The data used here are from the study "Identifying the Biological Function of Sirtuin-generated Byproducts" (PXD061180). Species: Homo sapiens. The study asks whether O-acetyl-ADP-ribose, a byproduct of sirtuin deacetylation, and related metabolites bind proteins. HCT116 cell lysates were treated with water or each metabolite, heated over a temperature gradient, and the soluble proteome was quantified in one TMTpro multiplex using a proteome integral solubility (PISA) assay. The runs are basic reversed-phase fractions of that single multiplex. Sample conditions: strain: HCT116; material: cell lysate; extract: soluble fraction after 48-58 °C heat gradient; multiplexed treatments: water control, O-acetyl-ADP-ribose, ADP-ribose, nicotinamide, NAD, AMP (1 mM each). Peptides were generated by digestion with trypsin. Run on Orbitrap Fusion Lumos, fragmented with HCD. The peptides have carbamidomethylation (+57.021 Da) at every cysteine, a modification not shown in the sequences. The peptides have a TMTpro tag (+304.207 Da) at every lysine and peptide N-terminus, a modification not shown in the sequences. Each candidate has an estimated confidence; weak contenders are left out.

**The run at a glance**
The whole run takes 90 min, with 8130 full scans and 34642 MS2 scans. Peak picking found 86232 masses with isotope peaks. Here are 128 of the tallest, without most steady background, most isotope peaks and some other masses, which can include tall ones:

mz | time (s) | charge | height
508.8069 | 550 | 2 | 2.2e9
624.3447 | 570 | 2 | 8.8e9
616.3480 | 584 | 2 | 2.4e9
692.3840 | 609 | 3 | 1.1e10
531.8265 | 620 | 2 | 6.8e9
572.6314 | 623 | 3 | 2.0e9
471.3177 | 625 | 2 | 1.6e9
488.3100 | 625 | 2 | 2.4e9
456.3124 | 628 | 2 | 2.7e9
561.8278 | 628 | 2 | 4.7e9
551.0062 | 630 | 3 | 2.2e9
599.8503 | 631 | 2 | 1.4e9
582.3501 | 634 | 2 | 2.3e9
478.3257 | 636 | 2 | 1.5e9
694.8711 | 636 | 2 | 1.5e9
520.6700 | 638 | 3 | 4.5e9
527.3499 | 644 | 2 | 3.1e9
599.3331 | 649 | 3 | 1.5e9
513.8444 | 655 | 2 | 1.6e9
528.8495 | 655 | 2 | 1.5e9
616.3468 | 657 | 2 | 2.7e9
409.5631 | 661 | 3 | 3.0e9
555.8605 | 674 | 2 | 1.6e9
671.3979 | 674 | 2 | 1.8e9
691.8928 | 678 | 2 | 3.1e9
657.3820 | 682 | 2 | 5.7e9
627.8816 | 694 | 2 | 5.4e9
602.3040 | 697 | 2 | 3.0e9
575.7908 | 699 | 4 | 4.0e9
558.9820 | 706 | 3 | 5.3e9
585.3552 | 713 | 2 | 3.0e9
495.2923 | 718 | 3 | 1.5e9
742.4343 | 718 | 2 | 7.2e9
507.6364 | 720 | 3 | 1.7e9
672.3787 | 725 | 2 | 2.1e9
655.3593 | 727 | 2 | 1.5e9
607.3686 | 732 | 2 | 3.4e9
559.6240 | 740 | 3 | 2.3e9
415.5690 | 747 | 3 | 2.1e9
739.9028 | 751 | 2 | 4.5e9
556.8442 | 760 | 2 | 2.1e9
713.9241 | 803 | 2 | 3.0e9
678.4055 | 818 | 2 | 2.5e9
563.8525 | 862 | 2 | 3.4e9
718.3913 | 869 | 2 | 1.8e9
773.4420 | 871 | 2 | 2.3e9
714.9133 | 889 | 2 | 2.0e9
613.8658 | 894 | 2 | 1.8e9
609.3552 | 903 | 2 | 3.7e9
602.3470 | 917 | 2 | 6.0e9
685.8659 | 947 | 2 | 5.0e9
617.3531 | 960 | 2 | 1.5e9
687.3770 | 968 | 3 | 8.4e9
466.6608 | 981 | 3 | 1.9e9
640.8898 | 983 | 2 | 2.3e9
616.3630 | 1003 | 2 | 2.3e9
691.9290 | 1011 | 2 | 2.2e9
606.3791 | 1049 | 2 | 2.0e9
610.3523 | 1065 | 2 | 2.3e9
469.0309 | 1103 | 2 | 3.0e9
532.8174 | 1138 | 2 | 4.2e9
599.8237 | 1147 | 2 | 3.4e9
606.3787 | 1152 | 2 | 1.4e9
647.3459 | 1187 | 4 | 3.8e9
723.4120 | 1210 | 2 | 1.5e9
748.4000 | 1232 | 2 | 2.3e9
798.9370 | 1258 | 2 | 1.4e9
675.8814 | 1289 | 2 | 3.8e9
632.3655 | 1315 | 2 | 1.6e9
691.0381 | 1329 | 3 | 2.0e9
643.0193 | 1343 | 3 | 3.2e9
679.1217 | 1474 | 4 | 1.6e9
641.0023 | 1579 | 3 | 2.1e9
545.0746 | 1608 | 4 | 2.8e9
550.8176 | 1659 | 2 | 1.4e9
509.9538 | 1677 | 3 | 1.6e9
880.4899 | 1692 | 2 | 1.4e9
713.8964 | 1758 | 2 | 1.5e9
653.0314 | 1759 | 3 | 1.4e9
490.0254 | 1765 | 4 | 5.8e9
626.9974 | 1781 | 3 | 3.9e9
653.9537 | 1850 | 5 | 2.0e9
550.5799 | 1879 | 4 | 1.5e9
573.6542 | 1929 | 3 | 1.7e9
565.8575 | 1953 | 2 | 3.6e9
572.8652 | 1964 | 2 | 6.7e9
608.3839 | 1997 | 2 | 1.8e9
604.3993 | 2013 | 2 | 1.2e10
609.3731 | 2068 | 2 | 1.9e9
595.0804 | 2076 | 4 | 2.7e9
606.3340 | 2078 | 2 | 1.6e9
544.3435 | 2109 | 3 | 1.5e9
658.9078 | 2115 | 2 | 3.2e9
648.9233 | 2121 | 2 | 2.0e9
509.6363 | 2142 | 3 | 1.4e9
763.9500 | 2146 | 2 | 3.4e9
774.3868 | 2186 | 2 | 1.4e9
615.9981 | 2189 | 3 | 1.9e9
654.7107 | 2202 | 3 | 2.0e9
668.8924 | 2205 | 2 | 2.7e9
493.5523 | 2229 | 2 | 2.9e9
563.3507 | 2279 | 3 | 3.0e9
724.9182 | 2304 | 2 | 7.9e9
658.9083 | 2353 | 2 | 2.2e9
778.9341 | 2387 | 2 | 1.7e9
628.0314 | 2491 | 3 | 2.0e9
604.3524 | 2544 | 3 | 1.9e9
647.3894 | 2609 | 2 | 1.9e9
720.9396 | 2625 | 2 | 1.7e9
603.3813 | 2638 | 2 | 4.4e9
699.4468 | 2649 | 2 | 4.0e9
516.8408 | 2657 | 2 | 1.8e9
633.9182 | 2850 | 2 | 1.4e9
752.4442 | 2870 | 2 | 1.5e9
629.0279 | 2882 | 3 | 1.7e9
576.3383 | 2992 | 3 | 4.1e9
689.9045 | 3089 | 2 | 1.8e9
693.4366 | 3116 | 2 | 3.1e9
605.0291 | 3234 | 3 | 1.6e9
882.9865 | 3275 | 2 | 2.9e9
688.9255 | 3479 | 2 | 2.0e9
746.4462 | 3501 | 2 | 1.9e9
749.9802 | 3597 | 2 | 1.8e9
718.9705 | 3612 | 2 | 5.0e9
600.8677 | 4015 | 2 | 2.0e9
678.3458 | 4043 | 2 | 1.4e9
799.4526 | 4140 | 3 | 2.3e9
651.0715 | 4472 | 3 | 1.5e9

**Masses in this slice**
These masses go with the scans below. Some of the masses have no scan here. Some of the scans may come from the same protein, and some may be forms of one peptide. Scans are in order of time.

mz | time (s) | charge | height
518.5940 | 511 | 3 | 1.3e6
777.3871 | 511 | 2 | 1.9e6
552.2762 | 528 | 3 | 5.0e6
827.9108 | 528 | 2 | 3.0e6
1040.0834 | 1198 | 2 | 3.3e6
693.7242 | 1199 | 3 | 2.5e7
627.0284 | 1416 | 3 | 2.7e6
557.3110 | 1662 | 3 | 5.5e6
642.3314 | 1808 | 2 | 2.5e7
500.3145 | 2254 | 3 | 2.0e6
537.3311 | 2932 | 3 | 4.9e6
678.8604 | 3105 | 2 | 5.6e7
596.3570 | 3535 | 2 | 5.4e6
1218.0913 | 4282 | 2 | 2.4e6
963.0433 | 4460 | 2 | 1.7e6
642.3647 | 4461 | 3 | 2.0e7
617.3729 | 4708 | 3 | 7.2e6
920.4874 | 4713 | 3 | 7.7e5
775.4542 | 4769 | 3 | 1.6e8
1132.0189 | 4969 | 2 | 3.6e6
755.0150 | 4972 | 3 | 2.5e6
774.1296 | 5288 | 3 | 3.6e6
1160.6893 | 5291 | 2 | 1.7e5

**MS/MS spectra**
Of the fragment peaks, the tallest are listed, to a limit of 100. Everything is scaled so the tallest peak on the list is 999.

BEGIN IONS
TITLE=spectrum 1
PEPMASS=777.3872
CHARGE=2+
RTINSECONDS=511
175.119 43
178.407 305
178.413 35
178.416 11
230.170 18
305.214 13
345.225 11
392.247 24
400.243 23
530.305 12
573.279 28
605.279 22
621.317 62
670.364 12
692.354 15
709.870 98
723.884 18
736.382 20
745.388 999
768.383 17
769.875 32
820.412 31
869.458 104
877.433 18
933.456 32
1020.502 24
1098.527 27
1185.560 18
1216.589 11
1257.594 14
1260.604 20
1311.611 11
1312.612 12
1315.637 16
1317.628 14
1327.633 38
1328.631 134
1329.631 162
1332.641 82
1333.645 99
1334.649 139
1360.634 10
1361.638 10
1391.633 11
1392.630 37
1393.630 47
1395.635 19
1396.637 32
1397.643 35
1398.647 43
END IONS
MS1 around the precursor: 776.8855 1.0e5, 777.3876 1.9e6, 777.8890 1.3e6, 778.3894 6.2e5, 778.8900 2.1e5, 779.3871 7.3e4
Labelled peaks:
745.388  parent-CH4SO++
869.458  y9-CH4SO
621.317  b4
175.119  y1
933.456  y9
820.412  b6
1098.527  y12-CH4SO
392.247  b1
877.433  b7
768.383  parent-H2O++
692.354  b5
305.214  intact tag
670.364  y7-CH4SO
530.305  y5
345.225  y3
1216.589  b11-CH4SO
1361.638  b12-H2O
Ranking:
#1 SGGDAQGM[Oxidation]NAAVR 0.90

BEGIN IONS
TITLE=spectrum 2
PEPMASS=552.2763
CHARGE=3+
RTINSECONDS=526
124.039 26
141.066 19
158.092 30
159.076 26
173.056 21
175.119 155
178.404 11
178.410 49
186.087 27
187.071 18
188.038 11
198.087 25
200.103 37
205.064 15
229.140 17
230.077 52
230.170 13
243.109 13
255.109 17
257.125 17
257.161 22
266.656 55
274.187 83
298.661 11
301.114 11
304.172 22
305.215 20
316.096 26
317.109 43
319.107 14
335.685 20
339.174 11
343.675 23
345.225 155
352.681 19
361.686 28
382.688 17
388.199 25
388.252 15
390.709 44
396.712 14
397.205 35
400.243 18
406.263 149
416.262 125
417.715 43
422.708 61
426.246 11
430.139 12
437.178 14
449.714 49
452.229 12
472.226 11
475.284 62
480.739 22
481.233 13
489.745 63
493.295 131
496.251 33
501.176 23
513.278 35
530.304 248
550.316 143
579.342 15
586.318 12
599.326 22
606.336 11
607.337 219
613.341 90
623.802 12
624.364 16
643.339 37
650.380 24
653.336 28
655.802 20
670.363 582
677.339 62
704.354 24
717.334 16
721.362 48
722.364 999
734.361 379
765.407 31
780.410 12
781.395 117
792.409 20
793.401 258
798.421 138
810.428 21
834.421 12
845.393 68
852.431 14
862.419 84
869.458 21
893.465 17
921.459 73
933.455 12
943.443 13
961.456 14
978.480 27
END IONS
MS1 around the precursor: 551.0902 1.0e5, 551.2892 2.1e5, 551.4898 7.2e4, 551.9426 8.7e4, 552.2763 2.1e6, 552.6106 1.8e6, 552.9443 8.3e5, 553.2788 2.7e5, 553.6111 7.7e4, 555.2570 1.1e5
Relative to scan 1, the neutral mass is about 101.05 Da heavier. Recurring here: that scan's y1, y3, y5 and y9. Moved by the same mass: that scan's b1 to 493.295 (b2 here), b4 to 722.364 (b5 here), b5 to 793.401 (b6 here), b6 to 921.459 (b7 here), b7 to 978.480 (b8 here).
Labelled peaks:
722.364  b5
670.363  y7-CH4SO
734.361  y7
793.401  b6
530.304  y5
607.337  b4
175.119  y1
345.225  y3
406.263  b1
550.316  b3
798.421  y8-CH4SO
493.295  b2
416.262  y4
613.341  y6-CH4SO
862.419  y8
274.187  y2
921.459  b7
845.393  y8-NH3
475.284  b2-H2O
677.339  y6
230.077  internal-GGD
317.109  internal-SGGD
200.103  internal-AQ
513.278  y5-NH3
765.407  a6
158.092  y1-NH3
186.087  internal-QG
978.480  b8
159.076  internal-DA-CO
704.354  b5-H2O
257.161  y2-NH3
869.458  y9-CH4SO
173.056  internal-GD
305.215  intact tag
187.071  internal-DA
893.465  a7
257.125  internal-AQG
717.334  y7-NH3
205.064  internal-GM[Oxidation]
579.342  a4
961.456  b8-NH3
319.107  internal-GM[Oxidation]N
933.455  y9
301.114  internal-GGDA
339.174  y6++
Ranking:
#1 TSGGDAQGM[Oxidation]NAAVR 0.99

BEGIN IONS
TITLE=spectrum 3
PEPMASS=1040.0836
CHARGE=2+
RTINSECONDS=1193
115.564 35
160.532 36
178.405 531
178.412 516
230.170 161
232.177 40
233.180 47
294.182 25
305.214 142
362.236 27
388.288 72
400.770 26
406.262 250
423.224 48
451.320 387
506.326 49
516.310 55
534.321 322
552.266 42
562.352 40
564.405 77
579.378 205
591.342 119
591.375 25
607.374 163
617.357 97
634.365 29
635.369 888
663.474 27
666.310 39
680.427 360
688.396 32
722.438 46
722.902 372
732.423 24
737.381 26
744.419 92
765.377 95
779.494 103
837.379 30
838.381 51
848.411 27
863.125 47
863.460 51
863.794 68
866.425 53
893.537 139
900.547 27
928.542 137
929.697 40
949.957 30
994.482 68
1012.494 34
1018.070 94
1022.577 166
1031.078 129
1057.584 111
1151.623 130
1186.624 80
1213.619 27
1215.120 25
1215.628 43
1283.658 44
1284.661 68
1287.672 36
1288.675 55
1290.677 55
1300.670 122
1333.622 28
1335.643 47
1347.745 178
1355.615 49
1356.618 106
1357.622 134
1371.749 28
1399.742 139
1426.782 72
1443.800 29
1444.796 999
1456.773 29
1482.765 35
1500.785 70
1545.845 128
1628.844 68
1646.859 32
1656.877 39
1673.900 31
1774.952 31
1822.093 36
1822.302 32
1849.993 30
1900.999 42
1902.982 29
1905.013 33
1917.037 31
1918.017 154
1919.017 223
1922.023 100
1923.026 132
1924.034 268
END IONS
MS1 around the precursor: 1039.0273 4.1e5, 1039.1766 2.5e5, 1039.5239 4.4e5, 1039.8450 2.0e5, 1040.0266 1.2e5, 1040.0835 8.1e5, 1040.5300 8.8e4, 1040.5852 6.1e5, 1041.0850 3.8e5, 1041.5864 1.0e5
Labelled peaks:
1444.796  y10
635.369  b3
451.320  y1
722.902  y10++
680.427  y3
534.321  b2
406.262  b1
579.378  y2
1347.745  y9
1022.577  y6
607.374  a3
305.214  intact tag
1399.742  b10
893.537  y5
928.542  b6
1151.623  y7
1031.078  parent-H2O++
1545.845  y11
1300.670  b9
1057.584  b7
779.494  y4
617.357  b3-H2O
1186.624  b8
1426.782  y10-H2O
1500.785  b11
1628.844  b12
516.310  b2-H2O
506.326  a2
423.224  internal-PPVE
552.266  internal-PPVEE
562.352  y2-NH3
1656.877  y12-NH3
666.310  internal-PPVEEN
1482.765  b11-H2O
1673.900  y12
1371.749  a10
900.547  a6
294.182  internal-PPV
732.423  b4
Ranking:
#1 TQTPPVEENVTQK 0.99

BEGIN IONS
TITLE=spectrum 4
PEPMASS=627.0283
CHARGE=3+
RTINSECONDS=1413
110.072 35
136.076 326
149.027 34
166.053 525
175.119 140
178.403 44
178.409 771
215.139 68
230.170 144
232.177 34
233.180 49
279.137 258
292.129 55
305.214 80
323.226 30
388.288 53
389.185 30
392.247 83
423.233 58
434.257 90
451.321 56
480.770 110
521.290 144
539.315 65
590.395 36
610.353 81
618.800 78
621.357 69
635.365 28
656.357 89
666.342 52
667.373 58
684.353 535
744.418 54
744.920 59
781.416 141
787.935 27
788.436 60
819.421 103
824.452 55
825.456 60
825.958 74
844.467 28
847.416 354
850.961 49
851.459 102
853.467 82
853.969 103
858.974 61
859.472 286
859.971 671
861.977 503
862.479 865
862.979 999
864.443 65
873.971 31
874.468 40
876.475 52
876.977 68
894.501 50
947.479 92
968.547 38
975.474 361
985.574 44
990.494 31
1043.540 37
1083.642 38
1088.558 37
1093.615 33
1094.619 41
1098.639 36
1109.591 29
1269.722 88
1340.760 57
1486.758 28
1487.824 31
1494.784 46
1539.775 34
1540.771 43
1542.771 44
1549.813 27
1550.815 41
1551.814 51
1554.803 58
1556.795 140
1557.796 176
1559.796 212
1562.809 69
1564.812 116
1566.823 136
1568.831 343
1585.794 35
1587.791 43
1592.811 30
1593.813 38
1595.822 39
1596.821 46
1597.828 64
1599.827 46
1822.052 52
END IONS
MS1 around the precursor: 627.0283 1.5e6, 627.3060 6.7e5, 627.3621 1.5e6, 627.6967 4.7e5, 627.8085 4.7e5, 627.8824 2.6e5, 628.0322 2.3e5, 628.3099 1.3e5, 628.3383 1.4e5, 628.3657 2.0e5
Labelled peaks:
136.076  immonium Y
781.416  b5
175.119  y1
1269.722  y8
392.247  b1
610.353  b3
305.214  intact tag
621.357  parent-NH3+++
539.315  b2
744.920  y10++ isotope
667.373  b4
1340.760  y9
744.418  y10++
894.501  b6
985.574  y5
968.547  y5-NH3
590.395  y2-NH3
1487.824  y10
1109.591  b8
844.467  b10-NH3++
635.365  y8++
Ranking:
#1 SFAGNLNTYKR 0.90

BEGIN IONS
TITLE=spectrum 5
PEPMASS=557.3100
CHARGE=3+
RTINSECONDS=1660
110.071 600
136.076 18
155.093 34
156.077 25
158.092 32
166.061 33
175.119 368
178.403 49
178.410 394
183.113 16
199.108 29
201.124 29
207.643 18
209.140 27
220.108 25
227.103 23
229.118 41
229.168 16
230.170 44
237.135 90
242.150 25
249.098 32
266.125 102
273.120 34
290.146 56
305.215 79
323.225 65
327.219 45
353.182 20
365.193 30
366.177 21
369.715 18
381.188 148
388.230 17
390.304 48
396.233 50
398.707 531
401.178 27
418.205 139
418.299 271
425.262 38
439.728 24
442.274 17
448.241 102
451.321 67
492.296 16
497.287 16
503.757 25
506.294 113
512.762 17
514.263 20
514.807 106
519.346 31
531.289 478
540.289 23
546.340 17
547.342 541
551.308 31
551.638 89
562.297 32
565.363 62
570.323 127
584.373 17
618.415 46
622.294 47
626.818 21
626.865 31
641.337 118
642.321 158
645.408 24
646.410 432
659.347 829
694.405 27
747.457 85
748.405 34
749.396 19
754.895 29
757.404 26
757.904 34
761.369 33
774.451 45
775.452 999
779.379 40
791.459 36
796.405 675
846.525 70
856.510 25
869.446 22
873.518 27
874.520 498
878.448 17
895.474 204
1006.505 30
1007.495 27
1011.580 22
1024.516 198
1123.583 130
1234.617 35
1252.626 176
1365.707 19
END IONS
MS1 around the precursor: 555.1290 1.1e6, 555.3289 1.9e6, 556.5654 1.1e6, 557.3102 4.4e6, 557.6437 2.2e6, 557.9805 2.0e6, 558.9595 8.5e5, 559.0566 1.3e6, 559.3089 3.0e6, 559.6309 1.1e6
Labelled peaks:
775.452  b4
659.347  y5
796.405  y6
110.071  immonium H
547.342  b2
398.707  y6++
874.520  b5
531.289  y4
646.410  b3
175.119  y1
418.299  b1
895.474  y7
1024.516  y8
1252.626  y10
642.321  y5-NH3
418.205  y3
1123.583  y9
570.323  b7++
641.337  y5-H2O
506.294  b6++
448.241  y7++
266.125  internal-HQ
237.135  internal-VH
551.638  parent-NH3+++
747.457  a4
305.215  intact tag
846.525  a5
290.146  y2
390.304  a1
618.415  a3
229.118  internal-EV
779.379  y6-NH3
1234.617  y10-H2O
273.120  y2-NH3
748.405  b10++
562.297  y9++
158.092  y1-NH3
519.346  a2
551.308  parent-H2O+++
626.865  b8++
1006.505  y8-H2O
365.193  internal-VHQ
201.124  internal-EV-CO
401.178  y3-NH3
209.140  internal-VH-CO
1007.495  y8-NH3
242.150  internal-QL
856.510  b5-H2O
503.757  y8-H2O++
439.728  y7-NH3++
1011.580  b6
626.818  y10++
366.177  internal-EVH
514.263  y4-NH3
512.762  y8++
878.448  y7-NH3
497.287  b6-H2O++
Ranking:
#1 LEVEVHQLQDR 0.99

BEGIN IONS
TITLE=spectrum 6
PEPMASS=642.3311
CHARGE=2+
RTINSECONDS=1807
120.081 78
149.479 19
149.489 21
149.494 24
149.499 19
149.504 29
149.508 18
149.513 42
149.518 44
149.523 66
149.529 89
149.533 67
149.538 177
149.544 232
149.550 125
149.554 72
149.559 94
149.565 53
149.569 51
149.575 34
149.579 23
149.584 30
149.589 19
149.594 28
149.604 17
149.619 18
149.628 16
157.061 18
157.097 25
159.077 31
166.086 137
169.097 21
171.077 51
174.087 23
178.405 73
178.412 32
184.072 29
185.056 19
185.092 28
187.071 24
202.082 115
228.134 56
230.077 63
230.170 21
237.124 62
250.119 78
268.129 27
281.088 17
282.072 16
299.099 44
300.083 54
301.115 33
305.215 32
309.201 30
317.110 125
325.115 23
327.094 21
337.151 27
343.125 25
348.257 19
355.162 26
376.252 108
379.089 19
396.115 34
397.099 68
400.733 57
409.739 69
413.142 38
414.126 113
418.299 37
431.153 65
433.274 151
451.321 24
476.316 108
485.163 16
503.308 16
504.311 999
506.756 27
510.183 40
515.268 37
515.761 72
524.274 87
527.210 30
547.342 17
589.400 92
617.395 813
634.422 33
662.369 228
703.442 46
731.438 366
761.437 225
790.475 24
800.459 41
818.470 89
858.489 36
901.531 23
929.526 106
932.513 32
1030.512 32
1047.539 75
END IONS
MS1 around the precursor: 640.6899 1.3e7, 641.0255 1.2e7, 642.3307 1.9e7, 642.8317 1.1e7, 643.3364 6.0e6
Labelled peaks:
504.311  b3
617.395  b4
731.438  b5
433.274  b2
166.086  y1
317.110  internal-SND
202.082  internal-NS
376.252  b1
476.316  a3
589.400  a4
818.470  b6
120.081  immonium F
1047.539  b8
431.153  internal-NSND
230.077  internal-ND
237.124  y2
228.134  internal-LN
703.442  a5
299.099  internal-SND-H2O
800.459  b6-H2O
301.115  internal-NDA
1030.512  b8-NH3
305.215  intact tag
932.513  b7
159.077  internal-DA-CO
184.072  internal-NS-H2O
790.475  a6
187.071  internal-DA
174.087  internal-NS-CO
348.257  a1
Ranking:
#1 AGALNSNDAF 0.99

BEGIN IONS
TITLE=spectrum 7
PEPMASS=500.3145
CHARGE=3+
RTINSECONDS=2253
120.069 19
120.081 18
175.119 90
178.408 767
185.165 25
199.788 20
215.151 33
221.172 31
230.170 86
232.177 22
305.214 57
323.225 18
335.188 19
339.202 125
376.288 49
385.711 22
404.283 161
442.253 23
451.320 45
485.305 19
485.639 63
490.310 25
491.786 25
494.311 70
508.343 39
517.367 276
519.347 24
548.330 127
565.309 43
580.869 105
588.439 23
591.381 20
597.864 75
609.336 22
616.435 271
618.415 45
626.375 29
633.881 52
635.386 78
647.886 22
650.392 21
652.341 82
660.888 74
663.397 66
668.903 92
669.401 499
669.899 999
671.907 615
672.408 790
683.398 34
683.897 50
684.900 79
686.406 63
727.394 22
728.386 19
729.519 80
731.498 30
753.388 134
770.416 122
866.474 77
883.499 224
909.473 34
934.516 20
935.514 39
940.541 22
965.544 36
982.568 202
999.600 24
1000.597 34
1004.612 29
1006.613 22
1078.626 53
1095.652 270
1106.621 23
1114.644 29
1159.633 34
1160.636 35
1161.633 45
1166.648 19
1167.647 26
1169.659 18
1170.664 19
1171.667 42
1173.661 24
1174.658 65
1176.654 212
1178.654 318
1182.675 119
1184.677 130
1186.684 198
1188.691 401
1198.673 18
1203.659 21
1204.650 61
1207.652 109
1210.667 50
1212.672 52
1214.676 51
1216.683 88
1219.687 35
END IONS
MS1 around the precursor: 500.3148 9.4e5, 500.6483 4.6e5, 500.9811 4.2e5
Labelled peaks:
517.367  b2
616.435  b3
1095.652  y10
883.499  y8
982.568  y9
404.283  b1
753.388  y7-NH3
548.330  y10++
770.416  y7
175.119  y1
652.341  y6-NH3
729.519  b4
866.474  y8-NH3
494.311  parent-H2O+++
305.214  intact tag
1078.626  y10-NH3
376.288  a1
965.544  y9-NH3
491.786  y9++
442.253  y8++
588.439  a3
385.711  y7++
335.188  y6++
Ranking:
#1 VLVLTGLQD[Dehydrated]VR 0.80

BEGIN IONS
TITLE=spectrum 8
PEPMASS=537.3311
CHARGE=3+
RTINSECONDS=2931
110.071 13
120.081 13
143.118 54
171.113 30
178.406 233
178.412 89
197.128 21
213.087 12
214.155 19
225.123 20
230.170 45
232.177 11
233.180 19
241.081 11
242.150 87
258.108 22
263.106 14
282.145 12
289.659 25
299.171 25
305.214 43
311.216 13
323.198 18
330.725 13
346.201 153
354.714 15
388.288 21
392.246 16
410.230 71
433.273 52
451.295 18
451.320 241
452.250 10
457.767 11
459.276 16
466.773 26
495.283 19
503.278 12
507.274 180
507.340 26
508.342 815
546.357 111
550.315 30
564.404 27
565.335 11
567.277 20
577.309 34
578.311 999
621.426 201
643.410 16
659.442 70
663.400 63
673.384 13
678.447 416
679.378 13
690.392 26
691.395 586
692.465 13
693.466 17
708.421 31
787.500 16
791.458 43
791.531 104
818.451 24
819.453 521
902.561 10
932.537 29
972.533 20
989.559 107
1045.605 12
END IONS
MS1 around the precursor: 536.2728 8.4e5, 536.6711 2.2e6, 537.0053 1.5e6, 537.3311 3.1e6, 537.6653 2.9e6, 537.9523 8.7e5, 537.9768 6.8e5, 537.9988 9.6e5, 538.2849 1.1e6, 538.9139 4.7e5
Labelled peaks:
578.311  b3
508.342  y2
691.395  b4
819.453  b5
678.447  y4
451.320  y1
621.426  y3
507.274  b2
989.559  b7
791.531  y5
242.150  internal-LQ
663.400  a4
143.118  internal-LG-CO
305.214  intact tag
791.458  a5
171.113  internal-LG
550.315  a3
932.537  b6
299.171  internal-QLG
972.533  b7-NH3
214.155  internal-LQ-CO
392.246  b1
673.384  b4-H2O
311.216  y3++
902.561  y6-NH3
Ranking:
#1 SDALQLGLGK 0.99

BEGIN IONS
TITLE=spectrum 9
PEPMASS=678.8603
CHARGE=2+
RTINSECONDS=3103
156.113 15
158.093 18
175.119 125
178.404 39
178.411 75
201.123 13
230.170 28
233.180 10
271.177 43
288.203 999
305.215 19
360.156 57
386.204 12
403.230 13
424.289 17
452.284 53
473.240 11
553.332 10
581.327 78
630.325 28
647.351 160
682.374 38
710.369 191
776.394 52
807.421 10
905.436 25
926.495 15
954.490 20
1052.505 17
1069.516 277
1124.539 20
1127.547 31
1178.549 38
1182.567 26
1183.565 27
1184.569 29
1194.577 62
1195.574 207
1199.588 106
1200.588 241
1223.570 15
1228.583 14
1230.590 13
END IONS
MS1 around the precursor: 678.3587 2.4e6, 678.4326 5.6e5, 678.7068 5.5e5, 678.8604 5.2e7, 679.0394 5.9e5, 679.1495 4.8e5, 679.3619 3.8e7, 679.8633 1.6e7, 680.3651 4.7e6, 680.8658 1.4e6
Labelled peaks:
288.203  y2
1069.516  b6
710.369  b3
647.351  y5
175.119  y1
581.327  b2
360.156  internal-PFD
452.284  b1
776.394  y6
271.177  y2-NH3
682.374  a3
630.325  y5-NH3
905.436  y7
954.490  b5
305.215  intact tag
158.093  y1-NH3
424.289  a1
926.495  a5
403.230  y3
386.204  y3-NH3
473.240  internal-PFDI
553.332  a2
807.421  b4
Ranking:
#1 FEEPFDIR 0.99

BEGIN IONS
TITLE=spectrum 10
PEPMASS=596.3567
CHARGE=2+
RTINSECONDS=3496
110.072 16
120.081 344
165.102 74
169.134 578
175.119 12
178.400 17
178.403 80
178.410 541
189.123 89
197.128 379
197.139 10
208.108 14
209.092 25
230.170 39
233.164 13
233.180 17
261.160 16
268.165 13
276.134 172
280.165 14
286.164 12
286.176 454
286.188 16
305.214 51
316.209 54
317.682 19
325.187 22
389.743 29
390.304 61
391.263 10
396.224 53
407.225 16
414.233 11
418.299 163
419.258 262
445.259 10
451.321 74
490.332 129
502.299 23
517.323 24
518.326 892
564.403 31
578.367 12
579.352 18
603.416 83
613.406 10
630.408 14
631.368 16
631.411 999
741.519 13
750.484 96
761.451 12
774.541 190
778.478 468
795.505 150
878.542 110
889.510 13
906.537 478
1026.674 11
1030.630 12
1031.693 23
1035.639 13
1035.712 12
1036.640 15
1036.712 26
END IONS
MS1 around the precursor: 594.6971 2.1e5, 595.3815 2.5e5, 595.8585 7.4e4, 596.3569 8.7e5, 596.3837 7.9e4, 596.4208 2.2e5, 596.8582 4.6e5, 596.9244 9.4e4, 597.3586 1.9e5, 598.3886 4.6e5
Labelled peaks:
631.411  b3
518.326  b2
169.134  internal-PV-CO
906.537  b5
778.478  b4
286.176  y3
197.128  internal-PV
120.081  immonium F
419.258  b1
276.134  internal-FQ
490.332  a2
878.542  a5
750.484  a4
189.123  y2
603.416  a3
396.224  y4-H2O
305.214  intact tag
325.187  internal-QPV
261.160  internal-IF
233.164  internal-IF-CO
268.165  y3-H2O
889.510  b5-NH3
761.451  b4-NH3
414.233  y4
391.263  a1
Ranking:
#1 NVIFQPVA 0.99

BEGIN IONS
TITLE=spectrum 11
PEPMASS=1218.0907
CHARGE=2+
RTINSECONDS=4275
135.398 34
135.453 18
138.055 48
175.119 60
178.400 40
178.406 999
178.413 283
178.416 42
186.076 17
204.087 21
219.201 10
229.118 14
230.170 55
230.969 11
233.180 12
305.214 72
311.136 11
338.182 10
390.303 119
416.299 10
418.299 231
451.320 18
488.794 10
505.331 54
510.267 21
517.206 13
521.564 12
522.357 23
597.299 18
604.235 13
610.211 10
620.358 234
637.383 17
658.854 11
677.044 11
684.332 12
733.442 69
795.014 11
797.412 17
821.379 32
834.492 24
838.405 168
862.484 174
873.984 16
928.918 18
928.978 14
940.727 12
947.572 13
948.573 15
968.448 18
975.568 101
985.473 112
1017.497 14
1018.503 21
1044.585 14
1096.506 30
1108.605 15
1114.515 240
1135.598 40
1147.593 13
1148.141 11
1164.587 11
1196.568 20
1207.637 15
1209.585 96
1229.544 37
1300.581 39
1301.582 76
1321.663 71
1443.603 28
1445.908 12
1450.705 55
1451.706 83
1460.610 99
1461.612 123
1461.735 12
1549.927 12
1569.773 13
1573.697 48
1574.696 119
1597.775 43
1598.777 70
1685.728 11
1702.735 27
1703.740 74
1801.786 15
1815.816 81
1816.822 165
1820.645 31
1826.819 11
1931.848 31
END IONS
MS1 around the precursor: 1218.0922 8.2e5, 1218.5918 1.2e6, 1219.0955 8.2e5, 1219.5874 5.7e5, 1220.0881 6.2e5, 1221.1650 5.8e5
Labelled peaks:
1114.515  y10
620.358  b3
418.299  b1
862.484  b5
838.405  y8
1816.822  y16 isotope
1461.612  y13 isotope
390.303  a1
985.473  y9
975.568  b6
1460.610  y13
1209.585  parent-NH3++
1451.706  b10 isotope
1815.816  y16
305.214  intact tag
1321.663  b9
1598.777  b11 isotope
733.442  b4
175.119  y1
1450.705  b10
505.331  b2
1573.697  y14
1597.775  b11
1135.598  b7
1300.581  y12
1229.544  y11
821.379  y8-NH3
1096.506  y10-H2O
1702.735  y15
834.492  a5
510.267  y4
968.448  y9-NH3
597.299  y5
948.573  a6 isotope
229.118  internal-DL
947.572  a6
1569.773  a11
684.332  y6
338.182  y2
Ranking:
#1 ISDLEICADEFPGSSATYR 0.99

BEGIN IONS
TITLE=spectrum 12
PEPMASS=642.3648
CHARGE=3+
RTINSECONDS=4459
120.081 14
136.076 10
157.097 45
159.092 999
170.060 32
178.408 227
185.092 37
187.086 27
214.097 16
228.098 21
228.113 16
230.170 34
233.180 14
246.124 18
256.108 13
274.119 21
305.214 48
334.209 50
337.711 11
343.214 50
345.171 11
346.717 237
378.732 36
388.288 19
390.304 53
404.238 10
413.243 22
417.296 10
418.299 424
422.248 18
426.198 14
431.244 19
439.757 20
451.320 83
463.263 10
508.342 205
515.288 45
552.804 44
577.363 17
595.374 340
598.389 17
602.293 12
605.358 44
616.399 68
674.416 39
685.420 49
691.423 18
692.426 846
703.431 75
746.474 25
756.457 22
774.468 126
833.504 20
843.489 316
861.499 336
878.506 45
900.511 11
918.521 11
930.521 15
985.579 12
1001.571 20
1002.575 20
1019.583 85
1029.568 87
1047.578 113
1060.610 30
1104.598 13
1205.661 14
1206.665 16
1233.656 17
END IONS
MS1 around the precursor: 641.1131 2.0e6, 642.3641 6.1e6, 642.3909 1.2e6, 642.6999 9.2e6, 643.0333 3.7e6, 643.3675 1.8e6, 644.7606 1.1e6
Labelled peaks:
159.092  immonium W
692.426  y4
418.299  b1
595.374  y3
861.499  b6
843.489  b6-H2O
346.717  y4++
508.342  y2
774.468  b5
1047.578  b7
1029.568  b7-H2O
1019.583  a7
451.320  y1
703.431  b4
616.399  b3
390.304  a1
685.420  b4-H2O
305.214  intact tag
878.506  y5
157.097  internal-PS-CO
674.416  y4-H2O
185.092  internal-PS
746.474  a5
756.457  b5-H2O
274.119  internal-SW
439.757  y5++
833.504  a6
431.244  y5-NH3++
246.124  internal-SW-CO
577.363  y3-H2O
1233.656  b8
598.389  b3-H2O
1206.665  a8 isotope
1205.661  a8
256.108  internal-SW-H2O
337.711  y4-H2O++
Ranking:
#1 LPTSASWWPSGK 0.99

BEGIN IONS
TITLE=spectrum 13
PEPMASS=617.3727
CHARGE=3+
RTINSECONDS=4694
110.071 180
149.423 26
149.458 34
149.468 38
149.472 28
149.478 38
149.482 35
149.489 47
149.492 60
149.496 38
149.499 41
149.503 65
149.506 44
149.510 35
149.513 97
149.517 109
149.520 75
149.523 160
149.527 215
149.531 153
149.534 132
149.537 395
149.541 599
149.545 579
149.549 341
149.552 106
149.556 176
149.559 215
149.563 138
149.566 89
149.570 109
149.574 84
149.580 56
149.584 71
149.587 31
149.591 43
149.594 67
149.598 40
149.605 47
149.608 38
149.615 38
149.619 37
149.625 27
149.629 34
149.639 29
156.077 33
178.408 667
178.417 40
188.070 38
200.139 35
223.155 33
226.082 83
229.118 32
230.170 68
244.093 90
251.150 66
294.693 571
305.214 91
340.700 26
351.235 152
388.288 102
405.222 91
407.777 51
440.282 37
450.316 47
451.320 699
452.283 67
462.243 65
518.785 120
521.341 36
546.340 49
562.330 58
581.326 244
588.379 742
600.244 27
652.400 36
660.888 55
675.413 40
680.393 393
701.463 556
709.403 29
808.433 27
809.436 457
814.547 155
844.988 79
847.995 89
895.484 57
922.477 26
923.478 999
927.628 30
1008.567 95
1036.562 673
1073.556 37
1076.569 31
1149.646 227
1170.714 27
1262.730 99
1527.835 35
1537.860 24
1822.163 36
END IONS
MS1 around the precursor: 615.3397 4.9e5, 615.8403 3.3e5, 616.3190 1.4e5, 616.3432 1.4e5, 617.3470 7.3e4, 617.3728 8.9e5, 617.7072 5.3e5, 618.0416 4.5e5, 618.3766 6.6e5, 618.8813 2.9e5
Labelled peaks:
923.478  b5
588.379  y2
451.320  y1
1036.562  b6
294.693  y2++
701.463  y3
809.436  b4
680.393  b3
581.326  b2
1149.646  b7
110.071  immonium H
814.547  y4
351.235  y3++
1262.730  b8
1008.567  a6
305.214  intact tag
244.093  internal-EN
226.082  internal-EN-H2O
452.283  b1
251.150  internal-LH
895.484  a5
407.777  y4++
521.341  y6++
652.400  a3
223.155  internal-LH-CO
229.118  internal-EV
927.628  y5
1170.714  y7
Ranking:
#1 FEVENLILHK 0.99

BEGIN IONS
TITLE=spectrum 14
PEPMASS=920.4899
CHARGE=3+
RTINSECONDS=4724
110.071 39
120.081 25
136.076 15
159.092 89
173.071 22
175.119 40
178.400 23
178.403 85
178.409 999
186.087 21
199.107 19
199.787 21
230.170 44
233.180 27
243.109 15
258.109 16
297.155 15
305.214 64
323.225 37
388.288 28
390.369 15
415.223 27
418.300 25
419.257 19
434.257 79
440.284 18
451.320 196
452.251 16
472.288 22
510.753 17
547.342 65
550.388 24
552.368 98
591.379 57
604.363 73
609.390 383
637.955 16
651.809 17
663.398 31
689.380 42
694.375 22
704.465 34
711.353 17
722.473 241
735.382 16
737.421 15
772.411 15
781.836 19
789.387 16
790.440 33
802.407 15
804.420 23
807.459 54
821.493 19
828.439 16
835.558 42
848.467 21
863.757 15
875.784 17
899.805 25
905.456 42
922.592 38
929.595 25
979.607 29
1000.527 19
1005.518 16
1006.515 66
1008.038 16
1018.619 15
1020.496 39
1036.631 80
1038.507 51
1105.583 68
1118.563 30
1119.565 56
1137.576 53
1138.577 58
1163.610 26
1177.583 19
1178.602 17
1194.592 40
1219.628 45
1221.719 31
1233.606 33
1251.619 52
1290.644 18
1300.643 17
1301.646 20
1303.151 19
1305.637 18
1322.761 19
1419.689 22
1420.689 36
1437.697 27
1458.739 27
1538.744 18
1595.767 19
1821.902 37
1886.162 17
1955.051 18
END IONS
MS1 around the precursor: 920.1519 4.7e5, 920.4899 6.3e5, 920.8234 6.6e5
Labelled peaks:
609.390  y3
722.473  y4
451.320  y1
552.368  y2
159.092  immonium W
1036.631  y8
434.257  b1
604.363  b3
547.342  b2
305.214  intact tag
1138.577  b7 isotope
591.379  y3-H2O
1119.565  b7-H2O
1137.576  b7
1251.619  b9
1038.507  b6
835.558  y5
1194.592  b8
1020.496  b6-H2O
922.592  y6
1420.689  b10-H2O isotope
704.465  y4-H2O
1233.606  b9-H2O
1221.719  y10
979.607  y7
1437.697  b10
1163.610  y20++
804.420  b4-H2O
1419.689  b10-H2O
186.087  internal-GQ
1322.761  y11
1595.767  b12
1538.744  b11
1018.619  y8-H2O
243.109  internal-GQG
Ranking:
#1 EIGW[Dioxidation]TDVGGWTGQGGSILGTK 0.85

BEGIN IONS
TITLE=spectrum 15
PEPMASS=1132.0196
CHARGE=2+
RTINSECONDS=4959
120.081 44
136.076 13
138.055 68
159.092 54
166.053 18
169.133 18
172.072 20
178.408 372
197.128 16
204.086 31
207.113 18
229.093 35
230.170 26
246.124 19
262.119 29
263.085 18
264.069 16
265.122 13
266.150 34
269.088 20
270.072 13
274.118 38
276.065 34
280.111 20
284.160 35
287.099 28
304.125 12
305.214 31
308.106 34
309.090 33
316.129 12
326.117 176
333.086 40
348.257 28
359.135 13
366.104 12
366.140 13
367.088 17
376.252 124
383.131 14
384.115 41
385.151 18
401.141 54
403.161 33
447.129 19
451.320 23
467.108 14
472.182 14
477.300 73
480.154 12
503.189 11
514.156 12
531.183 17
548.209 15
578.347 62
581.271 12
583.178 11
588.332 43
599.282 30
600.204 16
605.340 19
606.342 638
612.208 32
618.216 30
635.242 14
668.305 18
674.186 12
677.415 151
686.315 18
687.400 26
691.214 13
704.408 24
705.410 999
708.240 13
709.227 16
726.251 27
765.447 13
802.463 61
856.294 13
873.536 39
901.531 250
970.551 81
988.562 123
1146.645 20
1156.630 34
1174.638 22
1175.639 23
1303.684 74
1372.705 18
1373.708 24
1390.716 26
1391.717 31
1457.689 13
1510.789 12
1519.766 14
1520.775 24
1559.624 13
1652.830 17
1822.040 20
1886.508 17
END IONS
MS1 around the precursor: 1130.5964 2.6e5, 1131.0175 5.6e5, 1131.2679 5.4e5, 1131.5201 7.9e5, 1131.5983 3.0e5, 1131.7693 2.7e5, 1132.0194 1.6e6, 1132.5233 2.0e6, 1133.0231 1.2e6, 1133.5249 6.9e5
Labelled peaks:
705.410  b4
606.342  b3
901.531  b6
326.117  y2
677.415  a4
376.252  b1
988.562  b7
970.551  b7-H2O
1303.684  b9
477.300  b2
578.347  a3
802.463  b5
159.092  immonium W
401.141  internal-NNGD
120.081  immonium F
588.332  b3-H2O
333.086  internal-GDC
873.536  a6
274.118  internal-SW
284.160  internal-PVS
229.093  internal-NN
308.106  y2-H2O
266.150  internal-PVS-H2O
276.065  internal-DC
1156.630  b8-H2O
403.161  internal-SWE
612.208  y5
305.214  intact tag
1391.717  b10 isotope
599.282  internal-PVSWE
262.119  internal-FN
348.257  a1
287.099  internal-NGD
726.251  y6
687.400  b4-H2O
1390.716  b10
1373.708  b10-H2O isotope
1520.775  b11-H2O isotope
1175.639  b8 isotope
1174.638  b8
1146.645  a8
172.072  internal-NG
447.129  internal-NGDC
246.124  internal-SW-CO
385.151  internal-SWE-H2O
686.315  internal-PVSWES
1372.705  b10-H2O
169.133  internal-VP-CO
709.227  y6-NH3
197.128  internal-VP
1519.766  b11-H2O
856.294  y7-NH3
708.240  y6-H2O
316.129  internal-WE
480.154  y4-H2O
Ranking:
#1 ATEVPVSWESFNNGDCF 0.99

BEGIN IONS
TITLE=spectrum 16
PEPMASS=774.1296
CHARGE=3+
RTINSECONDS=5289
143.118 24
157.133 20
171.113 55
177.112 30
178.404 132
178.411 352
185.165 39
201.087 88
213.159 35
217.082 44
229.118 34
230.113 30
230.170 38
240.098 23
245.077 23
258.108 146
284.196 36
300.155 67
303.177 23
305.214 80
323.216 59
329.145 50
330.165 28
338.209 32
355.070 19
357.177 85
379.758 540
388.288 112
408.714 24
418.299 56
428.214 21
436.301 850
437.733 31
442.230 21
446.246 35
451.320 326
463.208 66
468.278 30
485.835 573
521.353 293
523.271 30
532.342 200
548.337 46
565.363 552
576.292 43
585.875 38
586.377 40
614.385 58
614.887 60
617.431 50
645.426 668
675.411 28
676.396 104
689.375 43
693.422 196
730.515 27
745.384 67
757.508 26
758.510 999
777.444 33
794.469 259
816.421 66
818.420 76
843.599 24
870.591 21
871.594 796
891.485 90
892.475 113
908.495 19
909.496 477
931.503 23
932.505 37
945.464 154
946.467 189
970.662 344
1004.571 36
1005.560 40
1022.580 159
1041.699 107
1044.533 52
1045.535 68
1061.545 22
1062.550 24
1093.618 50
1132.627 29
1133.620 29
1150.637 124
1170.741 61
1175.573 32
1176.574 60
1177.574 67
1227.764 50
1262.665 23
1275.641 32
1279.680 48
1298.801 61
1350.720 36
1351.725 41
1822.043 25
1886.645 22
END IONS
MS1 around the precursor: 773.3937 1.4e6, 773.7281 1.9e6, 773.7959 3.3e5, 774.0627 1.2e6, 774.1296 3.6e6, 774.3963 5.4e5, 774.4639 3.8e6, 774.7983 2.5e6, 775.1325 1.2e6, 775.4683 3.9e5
Labelled peaks:
758.510  b4
871.594  b5
645.426  b3
565.363  y2
909.496  y5
970.662  b6
451.320  y1
794.469  y4
532.342  b2
693.422  y3
1022.580  y6
258.108  internal-AEG
1150.637  y8
892.475  y5-NH3
1041.699  b7
676.396  y3-NH3
891.485  y5-H2O
201.087  internal-AE
357.177  internal-VAEG
305.214  intact tag
300.155  internal-VAE
1170.741  b8
1298.801  b10
418.299  b1
171.113  internal-VA
1227.764  b9
617.431  a3
1093.618  y7
329.145  internal-AEGA
1279.680  y9
548.337  y2-NH3
217.082  internal-DT
1351.725  y10 isotope
1005.560  y6-NH3
185.165  internal-IV-CO
284.196  internal-IVA
1350.720  y10
1004.571  y6-H2O
446.246  y5-H2O++
213.159  internal-IV
229.118  internal-ID
777.444  y4-NH3
230.113  internal-TQ
1133.620  y8-NH3
1132.627  y8-H2O
330.165  internal-IDT
675.411  y3-H2O
730.515  a4
843.599  a5
143.118  internal-VA-CO
1262.665  y9-NH3
240.098  internal-AEG-H2O
Ranking:
#1 LNIIIVAEGAIDTQNK 0.99

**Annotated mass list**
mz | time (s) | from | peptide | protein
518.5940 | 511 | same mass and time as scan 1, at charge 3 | SGGDAQGM[Oxidation]NAAVR | PFKP (or a close relative)
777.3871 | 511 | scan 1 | SGGDAQGM[Oxidation]NAAVR | PFKP (or a close relative)
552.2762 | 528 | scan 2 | TSGGDAQGM[Oxidation]NAAVR | PFKP (or a close relative)
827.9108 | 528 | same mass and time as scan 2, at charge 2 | TSGGDAQGM[Oxidation]NAAVR | PFKP (or a close relative)
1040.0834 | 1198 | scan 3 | TQTPPVEENVTQK | METTL2B
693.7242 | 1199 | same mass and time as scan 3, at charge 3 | TQTPPVEENVTQK | METTL2B
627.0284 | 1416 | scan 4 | SFAGNLNTYKR | PFKP
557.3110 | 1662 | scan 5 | LEVEVHQLQDR | GCC1
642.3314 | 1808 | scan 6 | AGALNSNDAF | GSN
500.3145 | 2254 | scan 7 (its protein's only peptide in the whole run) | VLVLTGLQD[Dehydrated]VR (uncertain) | RGP1, if the peptide is right (rests on one peptide)
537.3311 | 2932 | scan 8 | SDALQLGLGK | PLAU
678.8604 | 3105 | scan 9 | FEEPFDIR | PFKP
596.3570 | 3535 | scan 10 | NVIFQPVA | PFKP
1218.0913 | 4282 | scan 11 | ISDLEICADEFPGSSATYR | METTL2B (or a close relative)
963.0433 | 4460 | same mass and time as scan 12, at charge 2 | LPTSASWWPSGK | GCC1
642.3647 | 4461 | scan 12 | LPTSASWWPSGK | GCC1
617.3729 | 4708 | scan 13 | FEVENLILHK | PLAU
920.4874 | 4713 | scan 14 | EIGW[Dioxidation]TDVGGWTGQGGSILGTK | PFKP
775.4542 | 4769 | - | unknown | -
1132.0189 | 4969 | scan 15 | ATEVPVSWESFNNGDCF | GSN
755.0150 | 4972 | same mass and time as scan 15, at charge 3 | ATEVPVSWESFNNGDCF | GSN
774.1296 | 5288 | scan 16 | LNIIIVAEGAIDTQNK | PFKP
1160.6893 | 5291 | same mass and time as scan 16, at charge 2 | LNIIIVAEGAIDTQNK | PFKP

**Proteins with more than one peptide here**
- Scans 1, 2, 4, 9, 10, 14 and 16: 7 peptides of ATP-dependent 6-phosphofructokinase, platelet type (PFKP, Q01813). These scans cover residues 31-44, 266-281, 386-396, 460-480, 606-613 and 726-733 of its 784 residues. 2 of the peptides could also come from a close relative.
- Scans 3 and 11: 2 peptides of tRNA N(3)-cytidine methyltransferase METTL2B (METTL2B, Q6P1Q9). These scans cover residues 152-183 of its 378 residues. 1 of the peptides could also come from a close relative.
- Scans 5 and 12: 2 peptides of GRIP and coiled-coil domain-containing protein 1 (GCC1, Q96CN9). These scans cover residues 677-687 and 763-774 of its 775 residues.
- Scans 6 and 15: 2 peptides of Gelsolin (GSN, P06396). These scans cover residues 200-216 and 585-594 of its 782 residues.
- Scans 8 and 13: 2 peptides of Urokinase-type plasminogen activator (PLAU, P00749). These scans cover residues 109-118 and 254-263 of its 431 residues.